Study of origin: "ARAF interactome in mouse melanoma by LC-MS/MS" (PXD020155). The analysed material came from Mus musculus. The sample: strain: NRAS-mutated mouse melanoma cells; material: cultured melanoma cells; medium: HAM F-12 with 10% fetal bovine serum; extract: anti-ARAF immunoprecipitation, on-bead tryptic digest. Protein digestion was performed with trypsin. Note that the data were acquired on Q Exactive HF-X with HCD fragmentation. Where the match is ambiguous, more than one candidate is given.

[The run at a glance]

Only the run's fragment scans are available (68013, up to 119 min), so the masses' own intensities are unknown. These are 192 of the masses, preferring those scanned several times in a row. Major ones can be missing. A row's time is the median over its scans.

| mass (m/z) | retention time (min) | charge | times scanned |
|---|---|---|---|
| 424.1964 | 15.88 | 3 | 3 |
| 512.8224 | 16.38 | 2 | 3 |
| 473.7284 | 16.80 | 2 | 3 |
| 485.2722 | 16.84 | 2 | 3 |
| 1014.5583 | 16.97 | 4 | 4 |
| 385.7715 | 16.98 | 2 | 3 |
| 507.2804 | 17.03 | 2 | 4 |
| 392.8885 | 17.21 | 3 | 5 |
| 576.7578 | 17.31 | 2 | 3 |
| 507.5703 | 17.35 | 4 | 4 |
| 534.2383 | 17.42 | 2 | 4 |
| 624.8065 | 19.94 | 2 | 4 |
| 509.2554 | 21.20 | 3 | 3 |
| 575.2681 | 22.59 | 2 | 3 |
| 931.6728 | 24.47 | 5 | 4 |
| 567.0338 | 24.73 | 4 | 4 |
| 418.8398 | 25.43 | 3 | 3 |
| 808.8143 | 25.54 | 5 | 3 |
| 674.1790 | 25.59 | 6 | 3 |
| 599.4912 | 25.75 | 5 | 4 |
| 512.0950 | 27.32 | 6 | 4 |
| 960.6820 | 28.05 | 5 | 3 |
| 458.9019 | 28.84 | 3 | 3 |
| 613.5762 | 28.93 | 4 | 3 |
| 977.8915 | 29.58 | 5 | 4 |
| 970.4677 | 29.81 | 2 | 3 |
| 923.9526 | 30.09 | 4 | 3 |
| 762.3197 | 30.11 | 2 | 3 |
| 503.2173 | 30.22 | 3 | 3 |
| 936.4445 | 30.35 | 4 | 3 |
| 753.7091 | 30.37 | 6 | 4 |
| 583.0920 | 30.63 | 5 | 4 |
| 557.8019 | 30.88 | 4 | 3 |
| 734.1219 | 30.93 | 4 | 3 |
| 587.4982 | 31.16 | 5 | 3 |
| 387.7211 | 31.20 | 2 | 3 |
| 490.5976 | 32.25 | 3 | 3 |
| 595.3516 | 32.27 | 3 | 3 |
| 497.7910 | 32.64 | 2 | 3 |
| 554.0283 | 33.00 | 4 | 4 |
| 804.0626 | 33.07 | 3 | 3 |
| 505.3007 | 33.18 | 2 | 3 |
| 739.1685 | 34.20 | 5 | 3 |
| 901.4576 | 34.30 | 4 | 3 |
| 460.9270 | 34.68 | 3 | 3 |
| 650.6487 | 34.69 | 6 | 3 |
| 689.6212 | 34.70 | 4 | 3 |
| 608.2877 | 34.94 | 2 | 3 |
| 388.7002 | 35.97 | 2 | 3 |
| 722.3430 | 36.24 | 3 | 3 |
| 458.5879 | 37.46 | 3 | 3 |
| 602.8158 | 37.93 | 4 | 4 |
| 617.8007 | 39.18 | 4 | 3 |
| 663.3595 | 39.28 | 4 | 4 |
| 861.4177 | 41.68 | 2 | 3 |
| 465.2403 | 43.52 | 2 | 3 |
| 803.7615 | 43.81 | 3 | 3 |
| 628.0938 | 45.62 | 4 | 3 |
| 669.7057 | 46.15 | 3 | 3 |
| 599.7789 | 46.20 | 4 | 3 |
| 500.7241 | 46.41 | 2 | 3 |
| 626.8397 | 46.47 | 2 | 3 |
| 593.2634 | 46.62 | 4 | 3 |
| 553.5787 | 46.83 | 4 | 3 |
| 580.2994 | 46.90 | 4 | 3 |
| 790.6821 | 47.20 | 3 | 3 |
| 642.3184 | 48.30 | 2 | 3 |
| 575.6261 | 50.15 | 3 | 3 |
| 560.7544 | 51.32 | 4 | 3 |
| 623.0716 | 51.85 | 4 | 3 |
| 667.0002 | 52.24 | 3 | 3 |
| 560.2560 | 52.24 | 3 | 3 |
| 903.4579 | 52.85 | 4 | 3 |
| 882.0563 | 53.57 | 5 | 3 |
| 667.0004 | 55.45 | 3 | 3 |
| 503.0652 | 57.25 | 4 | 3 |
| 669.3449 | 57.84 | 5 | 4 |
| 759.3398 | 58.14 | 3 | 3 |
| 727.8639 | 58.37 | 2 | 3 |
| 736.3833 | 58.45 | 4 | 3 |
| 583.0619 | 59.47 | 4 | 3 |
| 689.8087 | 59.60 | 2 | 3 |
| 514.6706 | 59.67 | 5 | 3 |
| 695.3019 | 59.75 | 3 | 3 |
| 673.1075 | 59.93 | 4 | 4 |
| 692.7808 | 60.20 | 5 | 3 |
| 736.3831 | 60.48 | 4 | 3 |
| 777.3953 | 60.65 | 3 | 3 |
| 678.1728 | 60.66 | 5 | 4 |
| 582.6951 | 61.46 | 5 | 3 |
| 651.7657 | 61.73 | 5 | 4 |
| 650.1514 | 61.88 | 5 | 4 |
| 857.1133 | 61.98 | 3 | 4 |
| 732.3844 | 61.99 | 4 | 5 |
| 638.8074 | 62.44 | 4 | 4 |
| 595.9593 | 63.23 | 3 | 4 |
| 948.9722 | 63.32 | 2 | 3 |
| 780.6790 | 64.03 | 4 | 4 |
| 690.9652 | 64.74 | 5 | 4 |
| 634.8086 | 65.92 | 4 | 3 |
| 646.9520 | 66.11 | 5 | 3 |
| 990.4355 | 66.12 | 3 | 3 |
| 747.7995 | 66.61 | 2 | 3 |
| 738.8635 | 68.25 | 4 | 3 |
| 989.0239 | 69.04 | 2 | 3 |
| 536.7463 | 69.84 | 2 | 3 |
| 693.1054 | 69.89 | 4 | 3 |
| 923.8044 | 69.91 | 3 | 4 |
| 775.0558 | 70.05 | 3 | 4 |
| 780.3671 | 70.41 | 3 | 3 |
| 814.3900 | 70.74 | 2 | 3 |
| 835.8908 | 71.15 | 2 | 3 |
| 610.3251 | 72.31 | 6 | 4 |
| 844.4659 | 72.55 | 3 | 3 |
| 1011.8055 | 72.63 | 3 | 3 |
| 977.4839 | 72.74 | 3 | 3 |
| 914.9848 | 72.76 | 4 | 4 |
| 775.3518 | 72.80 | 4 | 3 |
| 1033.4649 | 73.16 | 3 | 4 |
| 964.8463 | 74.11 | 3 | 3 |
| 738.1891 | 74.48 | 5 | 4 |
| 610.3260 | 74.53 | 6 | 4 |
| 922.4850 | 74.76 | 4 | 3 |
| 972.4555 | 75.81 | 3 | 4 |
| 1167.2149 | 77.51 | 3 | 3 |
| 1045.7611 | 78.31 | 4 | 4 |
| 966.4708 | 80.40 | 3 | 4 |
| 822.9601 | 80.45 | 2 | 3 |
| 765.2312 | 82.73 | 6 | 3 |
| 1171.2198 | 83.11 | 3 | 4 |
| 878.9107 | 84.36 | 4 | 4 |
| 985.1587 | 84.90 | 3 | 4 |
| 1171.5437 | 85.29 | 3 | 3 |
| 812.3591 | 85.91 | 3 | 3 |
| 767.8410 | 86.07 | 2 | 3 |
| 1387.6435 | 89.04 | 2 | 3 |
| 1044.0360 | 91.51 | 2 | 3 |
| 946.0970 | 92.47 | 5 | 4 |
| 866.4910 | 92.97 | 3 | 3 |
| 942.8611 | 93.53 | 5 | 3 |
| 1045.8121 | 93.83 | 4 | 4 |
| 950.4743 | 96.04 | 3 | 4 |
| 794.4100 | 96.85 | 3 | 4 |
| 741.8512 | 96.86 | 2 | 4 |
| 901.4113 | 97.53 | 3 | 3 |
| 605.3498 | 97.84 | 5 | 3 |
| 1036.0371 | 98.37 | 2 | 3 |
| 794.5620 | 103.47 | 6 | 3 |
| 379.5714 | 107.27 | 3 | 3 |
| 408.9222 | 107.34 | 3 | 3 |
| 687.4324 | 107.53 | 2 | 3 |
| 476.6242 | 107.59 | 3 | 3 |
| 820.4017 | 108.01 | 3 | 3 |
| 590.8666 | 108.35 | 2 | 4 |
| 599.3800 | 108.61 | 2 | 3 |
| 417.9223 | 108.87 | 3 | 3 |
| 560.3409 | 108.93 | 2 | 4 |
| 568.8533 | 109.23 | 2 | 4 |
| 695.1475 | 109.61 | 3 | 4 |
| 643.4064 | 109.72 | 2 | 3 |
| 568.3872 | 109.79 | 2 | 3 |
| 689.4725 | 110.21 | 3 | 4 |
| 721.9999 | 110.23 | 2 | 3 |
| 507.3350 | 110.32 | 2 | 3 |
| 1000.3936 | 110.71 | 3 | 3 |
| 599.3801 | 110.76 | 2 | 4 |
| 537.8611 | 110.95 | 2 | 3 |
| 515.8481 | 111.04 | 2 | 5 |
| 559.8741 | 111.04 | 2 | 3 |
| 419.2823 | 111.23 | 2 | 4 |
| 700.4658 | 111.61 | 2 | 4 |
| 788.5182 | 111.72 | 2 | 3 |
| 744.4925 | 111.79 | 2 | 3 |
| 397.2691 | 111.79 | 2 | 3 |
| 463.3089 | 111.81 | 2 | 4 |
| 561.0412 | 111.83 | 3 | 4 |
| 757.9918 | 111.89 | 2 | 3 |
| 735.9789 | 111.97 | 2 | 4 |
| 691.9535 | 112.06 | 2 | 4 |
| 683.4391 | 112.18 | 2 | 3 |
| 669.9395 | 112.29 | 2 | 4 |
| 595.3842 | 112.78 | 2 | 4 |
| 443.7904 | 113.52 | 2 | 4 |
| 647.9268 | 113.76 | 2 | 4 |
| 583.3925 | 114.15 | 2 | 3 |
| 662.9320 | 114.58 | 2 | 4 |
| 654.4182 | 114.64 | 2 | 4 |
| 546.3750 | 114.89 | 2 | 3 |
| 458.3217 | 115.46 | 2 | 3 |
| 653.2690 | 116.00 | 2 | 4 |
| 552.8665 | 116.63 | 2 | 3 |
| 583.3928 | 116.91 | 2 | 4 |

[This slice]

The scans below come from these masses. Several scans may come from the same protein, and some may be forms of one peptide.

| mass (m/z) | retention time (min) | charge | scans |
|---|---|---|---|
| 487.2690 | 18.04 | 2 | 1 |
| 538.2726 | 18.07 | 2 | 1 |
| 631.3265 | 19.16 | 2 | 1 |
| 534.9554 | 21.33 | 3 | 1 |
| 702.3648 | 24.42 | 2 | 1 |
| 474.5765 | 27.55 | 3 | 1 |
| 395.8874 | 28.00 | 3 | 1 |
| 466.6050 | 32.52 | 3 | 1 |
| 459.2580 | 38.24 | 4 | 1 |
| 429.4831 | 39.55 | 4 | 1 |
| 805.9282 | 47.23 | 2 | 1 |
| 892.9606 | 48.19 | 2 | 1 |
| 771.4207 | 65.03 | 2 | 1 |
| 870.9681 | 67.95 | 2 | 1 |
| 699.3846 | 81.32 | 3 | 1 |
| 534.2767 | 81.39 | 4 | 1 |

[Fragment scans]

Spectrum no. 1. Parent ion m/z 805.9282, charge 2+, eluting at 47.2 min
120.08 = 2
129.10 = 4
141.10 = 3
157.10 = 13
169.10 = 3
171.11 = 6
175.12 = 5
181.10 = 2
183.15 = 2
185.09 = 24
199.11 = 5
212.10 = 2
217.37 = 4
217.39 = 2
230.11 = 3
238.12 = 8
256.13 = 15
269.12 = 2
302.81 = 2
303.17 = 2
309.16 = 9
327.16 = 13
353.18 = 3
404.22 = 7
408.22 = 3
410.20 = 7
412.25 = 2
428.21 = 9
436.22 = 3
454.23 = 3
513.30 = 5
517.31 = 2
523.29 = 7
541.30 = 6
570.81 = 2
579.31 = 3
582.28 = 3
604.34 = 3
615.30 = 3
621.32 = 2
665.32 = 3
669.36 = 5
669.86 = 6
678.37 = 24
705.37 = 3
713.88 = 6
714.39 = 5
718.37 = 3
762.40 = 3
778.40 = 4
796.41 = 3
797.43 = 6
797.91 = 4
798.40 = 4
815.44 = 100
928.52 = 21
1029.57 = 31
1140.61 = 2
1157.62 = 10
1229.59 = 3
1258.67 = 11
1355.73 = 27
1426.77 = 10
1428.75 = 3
Candidate: SPAPTQTLPNSITQR 0.99
Peak labels:
| m/z | ion |
|---|---|
| 815.44 | y7 |
| 1029.57 | y9 |
| 1355.73 | y12 |
| 185.09 | b2 |
| 678.37 | y12++ |
| 928.52 | y8 |
| 256.13 | b3 |
| 157.10 | a2 |
| 327.16 | int PTQ |
| 1258.67 | y11 |
| 1157.62 | y10 |
| 1426.77 | y13 |
| 428.21 | int PTQT |
| 309.16 | int PTQ-H2O |
| 238.12 | b3-H2O |
| 404.22 | y3 |
| 713.88 | y13++ |
| 669.86 | y12-NH3++ |
| 797.43 | precursor-NH3++ |
| 171.11 | int PT-CO |
| 199.11 | int PT |
| 175.12 | y1 |
| 669.36 | y12-H2O++ |
| 798.40 | y7-NH3 |
| 778.40 | b8-H2O |
| 169.10 | int PA |
| 454.23 | b5 |
| 762.40 | y14++ |
| 718.37 | y6 |
| 796.41 | b8 |
| 408.22 | y7++ |
| 705.37 | y13-NH3++ |
| 230.11 | int TQ |
| 665.32 | b7-H2O |
| 353.18 | b4 |
| 582.28 | b6 |
| 604.34 | y5 |
| 436.22 | b5-H2O |
| 141.10 | int PA-CO |
| 579.31 | y10++ |
| 1140.61 | y10-NH3 |
| 212.10 | int PN |
| 181.10 | int PT-H2O |
| 570.81 | y10-NH3++ |
| 517.31 | y4 |
| 621.32 | y11-NH3++ |
| 303.17 | y2 |

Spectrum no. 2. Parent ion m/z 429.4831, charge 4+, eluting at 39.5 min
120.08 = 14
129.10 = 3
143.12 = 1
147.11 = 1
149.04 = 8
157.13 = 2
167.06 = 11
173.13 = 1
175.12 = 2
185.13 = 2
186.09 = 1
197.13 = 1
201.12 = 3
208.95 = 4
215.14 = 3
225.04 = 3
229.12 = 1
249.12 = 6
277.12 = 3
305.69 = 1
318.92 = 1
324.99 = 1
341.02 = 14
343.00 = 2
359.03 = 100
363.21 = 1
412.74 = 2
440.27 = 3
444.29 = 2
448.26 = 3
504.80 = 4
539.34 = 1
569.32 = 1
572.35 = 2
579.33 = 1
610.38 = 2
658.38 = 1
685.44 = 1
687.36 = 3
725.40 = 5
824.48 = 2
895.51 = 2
Candidate: VELSEEELKAHFRK 0.90
Peak labels:
| m/z | ion |
|---|---|
| 120.08 | F immonium |
| 129.10 | y1-H2O |
| 687.36 | y11++ |
| 201.12 | a2 |
| 229.12 | b2 |
| 658.38 | y5 |
| 579.33 | y9++ |
| 147.11 | y1 |
Probably mixed in: FELAVDAVHRK (3+, m/z 428.91): b2 277.12, y3 440.27, y4 539.34, y5 610.38, y6 725.40, y7 824.48, y8 895.51

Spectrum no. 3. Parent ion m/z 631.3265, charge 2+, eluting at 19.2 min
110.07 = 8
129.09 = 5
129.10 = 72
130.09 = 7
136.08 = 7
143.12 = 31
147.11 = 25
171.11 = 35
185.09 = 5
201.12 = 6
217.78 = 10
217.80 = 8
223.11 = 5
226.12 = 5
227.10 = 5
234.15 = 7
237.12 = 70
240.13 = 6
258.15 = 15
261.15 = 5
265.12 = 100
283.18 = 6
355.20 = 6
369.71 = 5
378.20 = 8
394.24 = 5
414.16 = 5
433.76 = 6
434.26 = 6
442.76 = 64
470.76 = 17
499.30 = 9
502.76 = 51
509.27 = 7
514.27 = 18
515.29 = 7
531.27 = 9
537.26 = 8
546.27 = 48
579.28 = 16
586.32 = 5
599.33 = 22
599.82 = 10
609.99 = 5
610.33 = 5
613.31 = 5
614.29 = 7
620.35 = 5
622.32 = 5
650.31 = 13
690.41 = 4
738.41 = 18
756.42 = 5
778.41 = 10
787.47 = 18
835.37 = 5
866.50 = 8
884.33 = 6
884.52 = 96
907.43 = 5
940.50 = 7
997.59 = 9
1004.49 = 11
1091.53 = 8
Candidate: AVSPEKAPM[+15.9949]TSK 0.95
Peak labels:
| m/z | ion |
|---|---|
| 129.10 | y1-H2O |
| 502.76 | y9++ |
| 546.27 | y10++ |
| 171.11 | b2 |
| 143.12 | a2 |
| 147.11 | y1 |
| 599.33 | precursor-CH4SO++ |
| 514.27 | y10-CH4SO++ |
| 470.76 | y9-CH4SO++ |
| 579.28 | y5 |
| 258.15 | b3 |
| 650.31 | y6 |
| 1004.49 | y9 |
| 778.41 | y7 |
| 537.26 | y10-H2O++ |
| 1091.53 | y10 |
| 234.15 | y2 |
| 130.09 | y1-NH3 |
| 355.20 | b4 |
| 240.13 | b3-H2O |
| 622.32 | precursor-H2O++ |
| 586.32 | y6-CH4SO |

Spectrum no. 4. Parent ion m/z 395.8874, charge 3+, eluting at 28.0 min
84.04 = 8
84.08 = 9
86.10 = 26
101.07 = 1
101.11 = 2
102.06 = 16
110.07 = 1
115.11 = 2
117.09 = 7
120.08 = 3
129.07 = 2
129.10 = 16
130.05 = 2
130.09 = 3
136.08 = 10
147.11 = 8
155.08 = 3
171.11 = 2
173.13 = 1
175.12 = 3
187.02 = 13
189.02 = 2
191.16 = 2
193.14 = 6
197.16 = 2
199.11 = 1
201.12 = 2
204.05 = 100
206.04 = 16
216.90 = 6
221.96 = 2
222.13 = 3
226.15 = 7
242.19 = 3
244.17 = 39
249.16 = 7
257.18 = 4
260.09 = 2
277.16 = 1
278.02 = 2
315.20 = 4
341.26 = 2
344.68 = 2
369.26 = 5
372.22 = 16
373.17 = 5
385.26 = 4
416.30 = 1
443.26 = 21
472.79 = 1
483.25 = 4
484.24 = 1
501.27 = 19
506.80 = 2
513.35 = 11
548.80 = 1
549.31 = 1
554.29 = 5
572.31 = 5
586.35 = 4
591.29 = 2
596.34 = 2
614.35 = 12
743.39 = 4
Candidate: KLSGDLEAGAPK 0.99
Peak labels:
| m/z | ion |
|---|---|
| 244.17 | y2 |
| 86.10 | L/I immonium |
| 443.26 | y5 |
| 501.27 | b5 |
| 129.10 | y1-H2O |
| 372.22 | y4 |
| 102.06 | E immonium |
| 614.35 | b6 |
| 84.08 | K-NH3 immonium |
| 147.11 | y1 |
| 84.04 | E-H2O immonium |
| 226.15 | y2-H2O |
| 572.31 | y6 |
| 554.29 | y6-H2O |
| 373.17 | int LSGD |
| 743.39 | b7 |
| 483.25 | b5-H2O |
| 315.20 | y3 |
| 130.09 | y1-NH3 |
| 222.13 | y5++ |
| 242.19 | b2 |
| 260.09 | int SGD |
| 596.34 | b6-H2O |
| 101.11 | a1 |
| 484.24 | b5-NH3 |

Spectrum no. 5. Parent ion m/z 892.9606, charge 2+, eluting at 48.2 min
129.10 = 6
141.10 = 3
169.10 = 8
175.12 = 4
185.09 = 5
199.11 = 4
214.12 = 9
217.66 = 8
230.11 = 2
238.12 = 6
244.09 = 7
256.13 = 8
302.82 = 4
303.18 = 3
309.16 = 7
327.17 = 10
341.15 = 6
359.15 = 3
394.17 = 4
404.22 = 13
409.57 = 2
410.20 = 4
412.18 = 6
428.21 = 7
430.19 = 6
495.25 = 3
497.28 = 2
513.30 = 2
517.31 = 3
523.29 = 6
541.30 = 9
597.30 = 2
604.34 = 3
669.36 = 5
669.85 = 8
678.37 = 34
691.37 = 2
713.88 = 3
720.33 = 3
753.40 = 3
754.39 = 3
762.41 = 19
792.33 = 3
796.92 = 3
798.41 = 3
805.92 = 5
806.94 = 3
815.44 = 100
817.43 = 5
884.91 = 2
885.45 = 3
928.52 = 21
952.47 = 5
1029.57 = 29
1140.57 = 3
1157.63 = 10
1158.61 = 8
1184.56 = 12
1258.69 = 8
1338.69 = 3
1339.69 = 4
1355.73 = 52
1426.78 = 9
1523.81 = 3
Relative to scan 1, the neutral mass is about 174.06 Da heavier. Recurring here: scan 1's y9, y10, y11, y12, y12++, y13, y13++ and y14++. Moved by the same mass: that scan's b2 to 359.15 (b4 here), b3 to 430.19 (b5 here).
Candidate: SSSPAPTQTLPNSITQR 0.99
Peak labels:
| m/z | ion |
|---|---|
| 815.44 | y7 |
| 1355.73 | y12 |
| 678.37 | y12++ |
| 1029.57 | y9 |
| 928.52 | y8 |
| 762.41 | y14++ |
| 404.22 | y3 |
| 327.17 | int PTQ |
| 1157.63 | y10 |
| 1426.78 | y13 |
| 541.30 | int PTQTL |
| 1258.69 | y11 |
| 169.10 | int PA |
| 256.13 | int SPA |
| 669.85 | y12-NH3++ |
| 309.16 | int PTQ-H2O |
| 244.09 | b3-H2O |
| 428.21 | int PTQT |
| 412.18 | b5-H2O |
| 238.12 | int SPA-H2O |
| 430.19 | b5 |
| 341.15 | b4-H2O |
| 952.47 | b10-H2O |
| 669.36 | y12-H2O++ |
| 805.92 | y15++ |
| 185.09 | int SP |
| 175.12 | y1 |
| 199.11 | int PT |
| 1339.69 | y12-NH3 isotope |
| 141.10 | int PA-CO |
| 1338.69 | y12-NH3 |
| 359.15 | b4 |
| 796.92 | y15-H2O++ |
| 798.41 | y7-NH3 |
| 753.40 | y14-H2O++ |
| 713.88 | y13++ |
| 1523.81 | y14 |
| 495.25 | int PAPTQ |
| 604.34 | y5 |
| 303.18 | y2 |
| 517.31 | y4 |
| 230.11 | int TQ |

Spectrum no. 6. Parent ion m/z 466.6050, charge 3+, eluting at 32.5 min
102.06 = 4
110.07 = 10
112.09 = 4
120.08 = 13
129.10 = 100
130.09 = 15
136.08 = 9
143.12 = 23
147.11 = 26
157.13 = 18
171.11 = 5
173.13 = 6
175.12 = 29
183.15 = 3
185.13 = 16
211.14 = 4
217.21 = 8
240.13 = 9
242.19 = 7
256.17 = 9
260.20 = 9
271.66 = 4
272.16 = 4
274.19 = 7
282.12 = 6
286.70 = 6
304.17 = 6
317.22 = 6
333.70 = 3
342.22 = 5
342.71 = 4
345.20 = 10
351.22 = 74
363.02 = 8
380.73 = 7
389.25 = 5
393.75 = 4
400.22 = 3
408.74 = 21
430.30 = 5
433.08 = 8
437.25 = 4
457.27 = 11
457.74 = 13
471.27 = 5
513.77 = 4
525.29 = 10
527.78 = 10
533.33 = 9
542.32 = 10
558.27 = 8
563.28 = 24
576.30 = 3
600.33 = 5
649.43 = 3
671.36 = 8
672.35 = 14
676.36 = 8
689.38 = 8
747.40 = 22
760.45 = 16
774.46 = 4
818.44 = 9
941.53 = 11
Candidate: AKEKPDGELLGIK 0.90
Peak labels:
| m/z | ion |
|---|---|
| 129.10 | y1-H2O |
| 147.11 | y1 |
| 130.09 | y1-NH3 |
| 941.53 | y9 |
| 457.27 | b4 |
| 260.20 | y2 |
| 242.19 | y2-H2O |
| 317.22 | y3 |
| 430.30 | y4 |
| 471.27 | y9++ |
| 102.06 | E immonium |
| 400.22 | y11+++ |

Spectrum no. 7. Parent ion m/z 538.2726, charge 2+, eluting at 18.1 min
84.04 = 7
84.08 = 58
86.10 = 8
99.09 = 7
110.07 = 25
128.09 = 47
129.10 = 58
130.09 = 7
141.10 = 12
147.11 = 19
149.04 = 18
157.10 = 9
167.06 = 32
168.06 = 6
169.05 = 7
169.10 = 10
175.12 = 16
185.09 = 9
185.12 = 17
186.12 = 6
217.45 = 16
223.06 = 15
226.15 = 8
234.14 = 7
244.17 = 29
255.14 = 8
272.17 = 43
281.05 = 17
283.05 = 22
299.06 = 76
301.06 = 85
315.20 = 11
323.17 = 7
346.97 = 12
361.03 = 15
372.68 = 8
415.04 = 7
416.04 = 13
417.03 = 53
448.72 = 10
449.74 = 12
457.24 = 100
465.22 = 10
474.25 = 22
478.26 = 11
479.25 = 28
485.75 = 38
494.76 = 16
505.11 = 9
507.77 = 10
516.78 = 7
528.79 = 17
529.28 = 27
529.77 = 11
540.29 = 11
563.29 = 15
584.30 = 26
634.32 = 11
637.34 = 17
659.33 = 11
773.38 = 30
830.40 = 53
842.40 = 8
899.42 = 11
Candidate: SPEKAPMTSK 0.50
Peak labels:
| m/z | ion |
|---|---|
| 84.08 | K-NH3 immonium |
| 129.10 | y1-H2O |
| 485.75 | y9-H2O++ |
| 529.28 | precursor-H2O++ |
| 147.11 | y1 |
| 494.76 | y9++ |
| 563.29 | y5 |
| 634.32 | y6 |
| 465.22 | b9++ |
| 185.09 | b2 |
| 157.10 | a2 |
| 842.40 | b8 |
| 84.04 | E-H2O immonium |
| 234.14 | y2 |
| 130.09 | y1-NH3 |

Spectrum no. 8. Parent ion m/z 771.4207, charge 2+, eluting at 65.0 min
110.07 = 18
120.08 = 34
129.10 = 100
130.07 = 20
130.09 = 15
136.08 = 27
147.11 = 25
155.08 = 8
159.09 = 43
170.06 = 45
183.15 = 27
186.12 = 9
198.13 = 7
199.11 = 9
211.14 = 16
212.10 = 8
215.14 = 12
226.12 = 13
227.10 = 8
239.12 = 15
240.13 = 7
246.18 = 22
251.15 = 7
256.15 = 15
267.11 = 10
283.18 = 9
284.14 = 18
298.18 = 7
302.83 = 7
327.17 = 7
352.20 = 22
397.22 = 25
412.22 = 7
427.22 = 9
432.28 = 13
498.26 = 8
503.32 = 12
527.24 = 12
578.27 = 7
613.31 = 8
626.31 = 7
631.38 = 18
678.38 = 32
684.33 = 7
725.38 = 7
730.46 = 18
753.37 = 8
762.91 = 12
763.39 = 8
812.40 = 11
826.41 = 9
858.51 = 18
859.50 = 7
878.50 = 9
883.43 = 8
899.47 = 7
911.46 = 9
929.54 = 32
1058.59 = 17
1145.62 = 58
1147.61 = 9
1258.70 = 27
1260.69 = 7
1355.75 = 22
Candidate: WPLSEAQVQASVVK 0.99
Peak labels:
| m/z | ion |
|---|---|
| 129.10 | y1-H2O |
| 1145.62 | y11 |
| 159.09 | W immonium |
| 929.54 | y9 |
| 678.38 | y13++ |
| 1258.70 | y12 |
| 183.15 | int PL-CO |
| 147.11 | y1 |
| 397.22 | b3 |
| 246.18 | y2 |
| 1355.75 | y13 |
| 284.14 | b2 |
| 858.51 | y8 |
| 631.38 | y6 |
| 1058.59 | y10 |
| 211.14 | int PL |
| 256.15 | a2 |
| 130.09 | y1-NH3 |
| 432.28 | y4 |
| 503.32 | y5 |
| 762.91 | precursor-NH3++ |
| 812.40 | b7 |
| 427.22 | int PLSE |
| 911.46 | b8 |
| 613.31 | b5 |
| 498.26 | int PLSEA |
| 684.33 | b6 |
| 626.31 | int PLSEAQ |
| 298.18 | int PLS |

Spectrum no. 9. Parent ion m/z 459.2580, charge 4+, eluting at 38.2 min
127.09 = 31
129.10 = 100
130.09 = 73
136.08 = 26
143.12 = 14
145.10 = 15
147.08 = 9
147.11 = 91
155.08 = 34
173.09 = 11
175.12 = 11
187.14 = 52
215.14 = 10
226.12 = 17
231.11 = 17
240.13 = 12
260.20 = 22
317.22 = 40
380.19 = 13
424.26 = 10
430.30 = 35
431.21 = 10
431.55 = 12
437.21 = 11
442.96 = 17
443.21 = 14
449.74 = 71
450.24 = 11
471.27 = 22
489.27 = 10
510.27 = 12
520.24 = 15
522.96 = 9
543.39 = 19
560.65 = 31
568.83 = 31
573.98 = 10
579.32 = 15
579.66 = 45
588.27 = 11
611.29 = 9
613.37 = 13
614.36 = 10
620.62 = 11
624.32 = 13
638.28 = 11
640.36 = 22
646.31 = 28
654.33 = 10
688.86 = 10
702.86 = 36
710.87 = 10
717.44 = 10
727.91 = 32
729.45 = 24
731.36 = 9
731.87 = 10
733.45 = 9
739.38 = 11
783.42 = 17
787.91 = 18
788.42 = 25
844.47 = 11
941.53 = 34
Relative to scan 6, this peptide measures about 436.21 Da heavier. The peaks in common include that scan's y1, y2, y3, y4, y9 and y9++.
Candidate: PGPQGAKEKPDGELLGIK 0.99
Peak labels:
| m/z | ion |
|---|---|
| 129.10 | y1-H2O |
| 147.11 | y1 |
| 130.09 | y1-NH3 |
| 579.66 | y17+++ |
| 317.22 | y3 |
| 702.86 | b14++ |
| 430.30 | y4 |
| 155.08 | b2 |
| 941.53 | y9 |
| 727.91 | y14++ |
| 560.65 | y16+++ |
| 127.09 | a2 |
| 646.31 | b13++ |
| 788.42 | b16++ isotope |
| 729.45 | y7 |
| 471.27 | y9++ |
| 260.20 | y2 |
| 543.39 | y5 |
| 787.91 | b16++ |
| 783.42 | y15-NH3++ |
| 226.12 | int PQ |
| 380.19 | b4 |
| 431.55 | b13+++ isotope |
| 844.47 | y8 |
| 437.21 | b5 |
| 431.21 | b13+++ |

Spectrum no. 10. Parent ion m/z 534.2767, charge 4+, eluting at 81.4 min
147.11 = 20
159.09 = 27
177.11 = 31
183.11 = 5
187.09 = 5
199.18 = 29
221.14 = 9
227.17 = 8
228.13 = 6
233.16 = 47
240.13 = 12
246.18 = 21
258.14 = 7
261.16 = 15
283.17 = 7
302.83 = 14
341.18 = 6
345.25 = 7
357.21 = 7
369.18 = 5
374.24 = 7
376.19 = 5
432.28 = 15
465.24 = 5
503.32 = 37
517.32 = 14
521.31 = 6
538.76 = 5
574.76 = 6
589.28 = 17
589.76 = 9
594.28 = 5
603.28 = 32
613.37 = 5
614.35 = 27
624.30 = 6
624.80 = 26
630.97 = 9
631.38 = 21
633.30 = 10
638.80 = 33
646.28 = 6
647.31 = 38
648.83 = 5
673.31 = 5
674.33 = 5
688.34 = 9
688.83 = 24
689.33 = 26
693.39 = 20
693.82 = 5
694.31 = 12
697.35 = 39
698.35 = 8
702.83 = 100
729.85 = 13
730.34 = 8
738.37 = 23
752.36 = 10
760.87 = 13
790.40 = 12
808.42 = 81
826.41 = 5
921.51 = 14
Against scan 8, this peptide measures about 592.25 Da heavier. The peaks in common include scan 8's y1, y2, y4, y5 and y6.
Candidate: LLEQAWPLSEAQVQASVVK and a calcium ion in place of two protons (+37.947 Da), position not fixed by the fragments 0.90
Peak labels:
| m/z | ion |
|---|---|
| 697.35 | y13++ |
| 503.32 | y5 |
| 199.18 | a2 |
| 159.09 | W immonium |
| 614.35 | y6-NH3 |
| 246.18 | y2 |
| 631.38 | y6 |
| 147.11 | y1 |
| 432.28 | y4 |
| 790.40 | y14++ |
| 240.13 | int ASV-H2O |
| 688.34 | y13-H2O++ |
| 227.17 | b2 |
| 345.25 | y3 |
| 258.14 | int ASV |
| 357.21 | y7-NH3++ |
| 648.83 | y12++ |
| 613.37 | y6-H2O |

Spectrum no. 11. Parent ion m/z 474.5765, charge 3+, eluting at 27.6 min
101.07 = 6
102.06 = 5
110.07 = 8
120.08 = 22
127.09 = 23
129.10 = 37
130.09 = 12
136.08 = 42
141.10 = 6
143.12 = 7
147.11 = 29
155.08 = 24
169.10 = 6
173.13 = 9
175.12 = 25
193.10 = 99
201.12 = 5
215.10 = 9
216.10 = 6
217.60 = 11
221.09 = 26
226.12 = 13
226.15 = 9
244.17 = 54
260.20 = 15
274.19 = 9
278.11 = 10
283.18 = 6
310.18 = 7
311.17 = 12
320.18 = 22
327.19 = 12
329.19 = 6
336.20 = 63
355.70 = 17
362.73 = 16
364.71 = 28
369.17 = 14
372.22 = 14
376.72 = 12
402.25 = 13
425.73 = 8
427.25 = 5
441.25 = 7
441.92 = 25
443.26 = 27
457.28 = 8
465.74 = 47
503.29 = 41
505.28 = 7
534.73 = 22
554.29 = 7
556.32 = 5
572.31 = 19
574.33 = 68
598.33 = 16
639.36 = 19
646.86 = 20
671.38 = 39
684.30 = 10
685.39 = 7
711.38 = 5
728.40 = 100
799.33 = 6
Against scan 4, the neutral mass is about 236.07 Da heavier. Shared peaks include that scan's y1, y2, y4, y5 and y6.
Candidate: RKLS[+79.9663]GDLEAGAPK 0.90
Peak labels:
| m/z | ion |
|---|---|
| 244.17 | y2 |
| 129.10 | y1-H2O |
| 147.11 | y1 |
| 443.26 | y5 |
| 441.92 | precursor-H3PO4+++ |
| 320.18 | b6-H3PO4++ |
| 572.31 | y6 |
| 639.36 | b6-H3PO4 |
| 369.17 | b6++ |
| 372.22 | y4 |
| 226.12 | int GAP |
| 130.09 | y1-NH3 |
| 376.72 | b7-H3PO4++ |
| 226.15 | y2-H2O |
| 441.25 | b8-H3PO4++ |
| 505.28 | b10-H3PO4++ |
| 554.29 | y6-H2O |
| 685.39 | y7 |
| 102.06 | E immonium |

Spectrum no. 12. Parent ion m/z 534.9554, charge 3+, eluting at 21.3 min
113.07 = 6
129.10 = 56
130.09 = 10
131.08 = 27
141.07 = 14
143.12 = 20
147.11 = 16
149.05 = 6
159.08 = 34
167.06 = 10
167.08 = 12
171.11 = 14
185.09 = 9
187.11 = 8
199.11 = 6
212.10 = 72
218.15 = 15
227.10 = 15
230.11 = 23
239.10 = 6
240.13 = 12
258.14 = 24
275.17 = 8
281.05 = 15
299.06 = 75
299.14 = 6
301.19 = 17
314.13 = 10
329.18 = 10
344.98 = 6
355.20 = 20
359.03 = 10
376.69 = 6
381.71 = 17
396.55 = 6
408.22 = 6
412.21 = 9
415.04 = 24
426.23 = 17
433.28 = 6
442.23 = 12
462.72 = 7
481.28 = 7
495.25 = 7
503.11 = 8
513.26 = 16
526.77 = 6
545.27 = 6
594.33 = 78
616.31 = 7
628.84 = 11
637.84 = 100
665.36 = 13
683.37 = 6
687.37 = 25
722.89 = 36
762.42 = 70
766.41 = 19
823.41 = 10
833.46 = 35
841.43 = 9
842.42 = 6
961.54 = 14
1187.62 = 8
Candidate: ASAVSPEKAPMTSKAK 0.99
Peak labels:
| m/z | ion |
|---|---|
| 637.84 | y12++ |
| 594.33 | y11++ |
| 212.10 | b3-H2O |
| 762.42 | y7 |
| 129.10 | y1-H2O |
| 722.89 | y14++ |
| 833.46 | y8 |
| 159.08 | b2 |
| 131.08 | a2 |
| 687.37 | y13++ |
| 258.14 | int EK |
| 230.11 | b3 |
| 143.12 | int AV-CO |
| 355.20 | int PEK |
| 766.41 | y15++ |
| 301.19 | a4 |
| 426.23 | int PEKA |
| 381.71 | y7++ |
| 147.11 | y1 |
| 513.26 | b6 |
| 227.10 | int PE |
| 218.15 | y2 |
| 961.54 | y9 |
| 171.11 | int AV |
| 141.07 | b2-H2O |
| 665.36 | y6 |
| 240.13 | int EK-H2O |
| 167.08 | int SP-H2O |
| 442.23 | int SPEK |
| 628.84 | y12-H2O++ |
| 314.13 | int SPE |
| 329.18 | b4 |
| 130.09 | y1-NH3 |
| 185.09 | int SP |
| 841.43 | b9 |
| 187.11 | int VS |
| 616.31 | int PMTSKA |
| 495.25 | b6-H2O |
| 481.28 | y9++ |
| 545.27 | int PMTSK |
| 433.28 | y4 |
| 408.22 | y8-H2O++ |
| 199.11 | int PE-CO |

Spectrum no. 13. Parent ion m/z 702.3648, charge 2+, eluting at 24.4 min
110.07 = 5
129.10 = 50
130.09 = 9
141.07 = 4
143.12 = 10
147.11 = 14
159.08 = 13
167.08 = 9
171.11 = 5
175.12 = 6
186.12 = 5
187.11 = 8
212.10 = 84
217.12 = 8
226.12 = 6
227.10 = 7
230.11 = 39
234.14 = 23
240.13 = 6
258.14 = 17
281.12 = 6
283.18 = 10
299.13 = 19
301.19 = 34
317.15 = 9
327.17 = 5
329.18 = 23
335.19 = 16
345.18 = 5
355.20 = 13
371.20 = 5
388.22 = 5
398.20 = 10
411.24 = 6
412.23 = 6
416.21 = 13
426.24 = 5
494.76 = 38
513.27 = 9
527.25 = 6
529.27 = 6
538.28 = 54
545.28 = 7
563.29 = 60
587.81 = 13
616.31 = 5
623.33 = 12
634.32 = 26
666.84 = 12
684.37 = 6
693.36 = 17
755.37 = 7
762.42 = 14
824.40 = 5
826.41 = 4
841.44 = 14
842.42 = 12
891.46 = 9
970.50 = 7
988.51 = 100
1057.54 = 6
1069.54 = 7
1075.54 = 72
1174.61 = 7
Against scan 12, this peptide measures about 199.13 Da lighter. Shared peaks include that scan's b2, b3, b4, b6, b9 and y1. Shifted by that mass, divided by the ion's charge: scan 12's y4 to 234.14 (y2 here), y7 to 563.29 (y5 here), y8 to 634.32 (y6 here), y9 to 762.42 (y7 here), y11++ to 494.76 (y9++ here).
Candidate: ASAVSPEKAPMTSK 0.99
Peak labels:
| m/z | ion |
|---|---|
| 988.51 | y9 |
| 212.10 | b3-H2O |
| 1075.54 | y10 |
| 563.29 | y5 |
| 538.28 | y10++ |
| 129.10 | y1-H2O |
| 230.11 | b3 |
| 494.76 | y9++ |
| 301.19 | a4 |
| 634.32 | y6 |
| 234.14 | y2 |
| 329.18 | b4 |
| 693.36 | precursor-H2O++ |
| 258.14 | int EK |
| 335.19 | y3 |
| 762.42 | y7 |
| 147.11 | y1 |
| 841.44 | b9 |
| 416.21 | b5 |
| 355.20 | int PEK |
| 587.81 | y11++ |
| 159.08 | b2 |
| 623.33 | y12++ |
| 666.84 | y13++ |
| 143.12 | int AV-CO |
| 398.20 | b5-H2O |
| 891.46 | y8 |
| 130.09 | y1-NH3 |
| 513.27 | b6 |
| 187.11 | int VS |
| 217.12 | y2-NH3 |
| 1174.61 | y11 |
| 545.28 | y5-H2O |
| 970.50 | y9-H2O |
| 227.10 | int PE |
| 1069.54 | b11 |
| 240.13 | int EK-H2O |
| 529.27 | y10-H2O++ |
| 1057.54 | y10-H2O |
| 171.11 | int AV |
| 345.18 | int SAVS |
| 426.24 | int PEKA |
| 616.31 | y6-H2O |
| 388.22 | a5 |
| 141.07 | b2-H2O |

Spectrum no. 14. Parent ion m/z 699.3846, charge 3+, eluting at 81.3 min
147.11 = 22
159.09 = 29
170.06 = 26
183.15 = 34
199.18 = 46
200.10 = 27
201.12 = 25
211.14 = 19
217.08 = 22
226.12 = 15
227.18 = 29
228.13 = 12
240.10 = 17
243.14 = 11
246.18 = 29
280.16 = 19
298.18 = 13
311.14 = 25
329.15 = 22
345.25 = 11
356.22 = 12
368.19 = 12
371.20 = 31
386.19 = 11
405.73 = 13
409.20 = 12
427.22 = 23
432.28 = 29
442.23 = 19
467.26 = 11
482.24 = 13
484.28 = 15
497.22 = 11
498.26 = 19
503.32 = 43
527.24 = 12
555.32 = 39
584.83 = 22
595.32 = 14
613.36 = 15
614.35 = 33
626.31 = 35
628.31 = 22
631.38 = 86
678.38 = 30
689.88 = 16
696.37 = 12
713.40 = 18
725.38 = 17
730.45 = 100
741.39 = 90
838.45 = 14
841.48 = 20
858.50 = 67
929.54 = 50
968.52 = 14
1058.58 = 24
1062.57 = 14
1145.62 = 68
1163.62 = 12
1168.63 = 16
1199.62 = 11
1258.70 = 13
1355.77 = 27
Against scan 10, the neutral mass is about 37.95 Da lighter. Recurring here: scan 10's b2, y1, y2, y3, y4, y5 and y6. Shifted by that mass, divided by the ion's charge: that scan's y13++ to 678.38.
Candidate: LLEQAWPLSEAQVQASVVK 0.99
Peak labels:
| m/z | ion |
|---|---|
| 730.45 | y7 |
| 741.39 | b6 |
| 631.38 | y6 |
| 1145.62 | y11 |
| 858.50 | y8 |
| 929.54 | y9 |
| 199.18 | a2 |
| 503.32 | y5 |
| 555.32 | b5 |
| 626.31 | int PLSEAQ |
| 183.15 | int PL-CO |
| 614.35 | y6-NH3 |
| 678.38 | y13++ |
| 432.28 | y4 |
| 159.09 | W immonium |
| 246.18 | y2 |
| 227.18 | b2 |
| 200.10 | int QA |
| 311.14 | int EQA-H2O |
| 201.12 | int LS |
| 1058.58 | y10 |
| 427.22 | int PLSE |
| 329.15 | int EQA |
| 217.08 | int SE |
| 147.11 | y1 |
| 841.48 | y8-NH3 |
| 280.16 | int PLS-H2O |
| 211.14 | int PL |
| 442.23 | int LEQA |
| 498.26 | int PLSEA |
| 713.40 | a6 |
| 484.28 | b4 |
| 613.36 | y6-H2O |
| 838.45 | b7 |
| 1258.70 | y12 |
| 298.18 | int PLS |
| 356.22 | b3 |
| 228.13 | int QV |
| 345.25 | y3 |
| 243.14 | int LE |

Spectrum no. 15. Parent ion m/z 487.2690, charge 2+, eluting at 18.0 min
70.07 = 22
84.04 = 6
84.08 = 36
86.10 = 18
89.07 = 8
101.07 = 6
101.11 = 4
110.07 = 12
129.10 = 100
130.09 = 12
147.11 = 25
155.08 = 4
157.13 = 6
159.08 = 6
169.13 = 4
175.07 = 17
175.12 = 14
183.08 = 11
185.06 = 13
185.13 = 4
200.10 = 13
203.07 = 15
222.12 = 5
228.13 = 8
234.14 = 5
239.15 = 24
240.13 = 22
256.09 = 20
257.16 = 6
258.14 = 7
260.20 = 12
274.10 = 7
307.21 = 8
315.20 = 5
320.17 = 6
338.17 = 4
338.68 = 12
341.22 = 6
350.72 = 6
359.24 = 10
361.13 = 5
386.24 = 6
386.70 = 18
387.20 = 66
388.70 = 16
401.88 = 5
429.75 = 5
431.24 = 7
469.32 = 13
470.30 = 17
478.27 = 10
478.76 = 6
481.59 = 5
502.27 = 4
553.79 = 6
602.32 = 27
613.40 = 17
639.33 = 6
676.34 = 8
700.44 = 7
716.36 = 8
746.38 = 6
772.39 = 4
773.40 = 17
Candidate: DSASPIQKK 0.99
Peak labels:
| m/z | ion |
|---|---|
| 129.10 | y1-H2O |
| 84.08 | K-NH3 immonium |
| 147.11 | y1 |
| 70.07 | P immonium |
| 256.09 | b3-H2O |
| 86.10 | L/I immonium |
| 175.07 | a2 |
| 613.40 | y5 |
| 203.07 | b2 |
| 185.06 | b2-H2O |
| 130.09 | y1-NH3 |
| 478.27 | precursor-H2O++ |
| 307.21 | y5++ |
| 274.10 | b3 |
| 700.44 | y6 |
| 350.72 | y6++ |
| 478.76 | precursor-NH3++ |
| 386.24 | y7++ |
| 84.04 | Q-NH3 immonium |
| 101.07 | Q immonium |
| 429.75 | y8++ |
| 361.13 | b4 |
| 101.11 | K immonium |

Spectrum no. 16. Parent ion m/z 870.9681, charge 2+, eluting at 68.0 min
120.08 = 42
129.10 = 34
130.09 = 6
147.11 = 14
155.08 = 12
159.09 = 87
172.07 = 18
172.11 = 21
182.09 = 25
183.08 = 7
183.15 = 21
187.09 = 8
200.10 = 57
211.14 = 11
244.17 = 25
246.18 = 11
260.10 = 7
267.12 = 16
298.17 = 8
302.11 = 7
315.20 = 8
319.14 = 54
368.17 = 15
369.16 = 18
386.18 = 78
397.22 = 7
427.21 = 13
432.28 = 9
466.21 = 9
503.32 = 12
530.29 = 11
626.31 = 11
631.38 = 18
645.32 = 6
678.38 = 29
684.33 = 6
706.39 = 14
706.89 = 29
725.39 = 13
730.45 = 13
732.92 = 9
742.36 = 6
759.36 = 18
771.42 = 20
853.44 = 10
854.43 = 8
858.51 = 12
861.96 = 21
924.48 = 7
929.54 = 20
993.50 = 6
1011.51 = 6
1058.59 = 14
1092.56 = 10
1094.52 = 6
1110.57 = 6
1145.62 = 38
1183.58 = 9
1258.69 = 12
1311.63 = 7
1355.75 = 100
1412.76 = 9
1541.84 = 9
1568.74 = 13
Compared with scan 8, the neutral mass is about 199.09 Da heavier. Shared peaks include that scan's y6, y8, y9, y10, y11, y12, y13 and y13++. Shifted by that mass: that scan's b8 to 1110.57 (b10 here).
Candidate: QAWPLSEAQVQASVVK 0.99
Peak labels:
| m/z | ion |
|---|---|
| 1355.75 | y13 |
| 159.09 | W immonium |
| 386.18 | b3 |
| 200.10 | b2 |
| 1145.62 | y11 |
| 129.10 | y1-H2O |
| 678.38 | y13++ |
| 182.09 | b2-H2O |
| 861.96 | precursor-H2O++ |
| 183.15 | int PL-CO |
| 172.11 | a2 |
| 771.42 | y14++ |
| 929.54 | y9 |
| 631.38 | y6 |
| 369.16 | b3-NH3 |
| 368.17 | b3-H2O |
| 1058.59 | y10 |
| 147.11 | y1 |
| 730.45 | y7 |
| 858.51 | y8 |
| 1258.69 | y12 |
| 503.32 | y5 |
| 626.31 | int PLSEAQ |
| 246.18 | y2 |
| 211.14 | int PL |
| 1092.56 | b10-H2O |
| 1541.84 | y14 |
| 466.21 | b4-NH3 |
| 432.28 | y4 |
| 298.17 | int PLS |
| 183.08 | b2-NH3 |
| 397.22 | int WPL |
| 130.09 | y1-NH3 |
| 1110.57 | b10 |

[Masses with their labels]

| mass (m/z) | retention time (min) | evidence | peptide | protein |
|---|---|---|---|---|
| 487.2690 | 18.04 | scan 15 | DSASPIQKK | Tcof1 |
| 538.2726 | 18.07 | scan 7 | SPEKAPMTSK (uncertain) | Tcof1, if the peptide is right |
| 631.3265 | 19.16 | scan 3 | AVSPEKAPM[+15.9949]TSK | Tcof1 |
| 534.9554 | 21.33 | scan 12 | ASAVSPEKAPMTSKAK | Tcof1 |
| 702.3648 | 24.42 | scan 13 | ASAVSPEKAPMTSK | Tcof1 |
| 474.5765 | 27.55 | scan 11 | RKLS[+79.9663]GDLEAGAPK | Tcof1 |
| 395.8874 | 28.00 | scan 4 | KLSGDLEAGAPK | Tcof1 |
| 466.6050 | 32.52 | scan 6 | AKEKPDGELLGIK | Tcof1 |
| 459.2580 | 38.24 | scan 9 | PGPQGAKEKPDGELLGIK | Tcof1 |
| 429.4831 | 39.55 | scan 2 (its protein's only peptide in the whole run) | VELSEEELKAHFRK | Xrcc6 (rests on one peptide) |
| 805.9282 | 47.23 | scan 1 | SPAPTQTLPNSITQR | Tcof1 |
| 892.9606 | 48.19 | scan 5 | SSSPAPTQTLPNSITQR | Tcof1 |
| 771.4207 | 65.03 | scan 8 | WPLSEAQVQASVVK | Tcof1 |
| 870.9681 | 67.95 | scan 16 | QAWPLSEAQVQASVVK | Tcof1 |
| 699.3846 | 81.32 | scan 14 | LLEQAWPLSEAQVQASVVK | Tcof1 |
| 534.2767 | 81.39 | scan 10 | LLEQAWPLSEAQVQASVVK, carrying a calcium ion in place of two protons (+37.947 Da) at an undetermined site | Tcof1 |

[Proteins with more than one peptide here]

- Scans 1, 3, 4, 5, 6, 8, 9, 10, 11, 12, 13, 14, 15 and 16: 13 peptides of Treacle protein (Tcof1, O08784). These scans cover residues 1126-1161, 1188-1200, 1212-1227, 1243-1260 and 1300-1308 of its 1320 residues. Scan 7 may belong here too.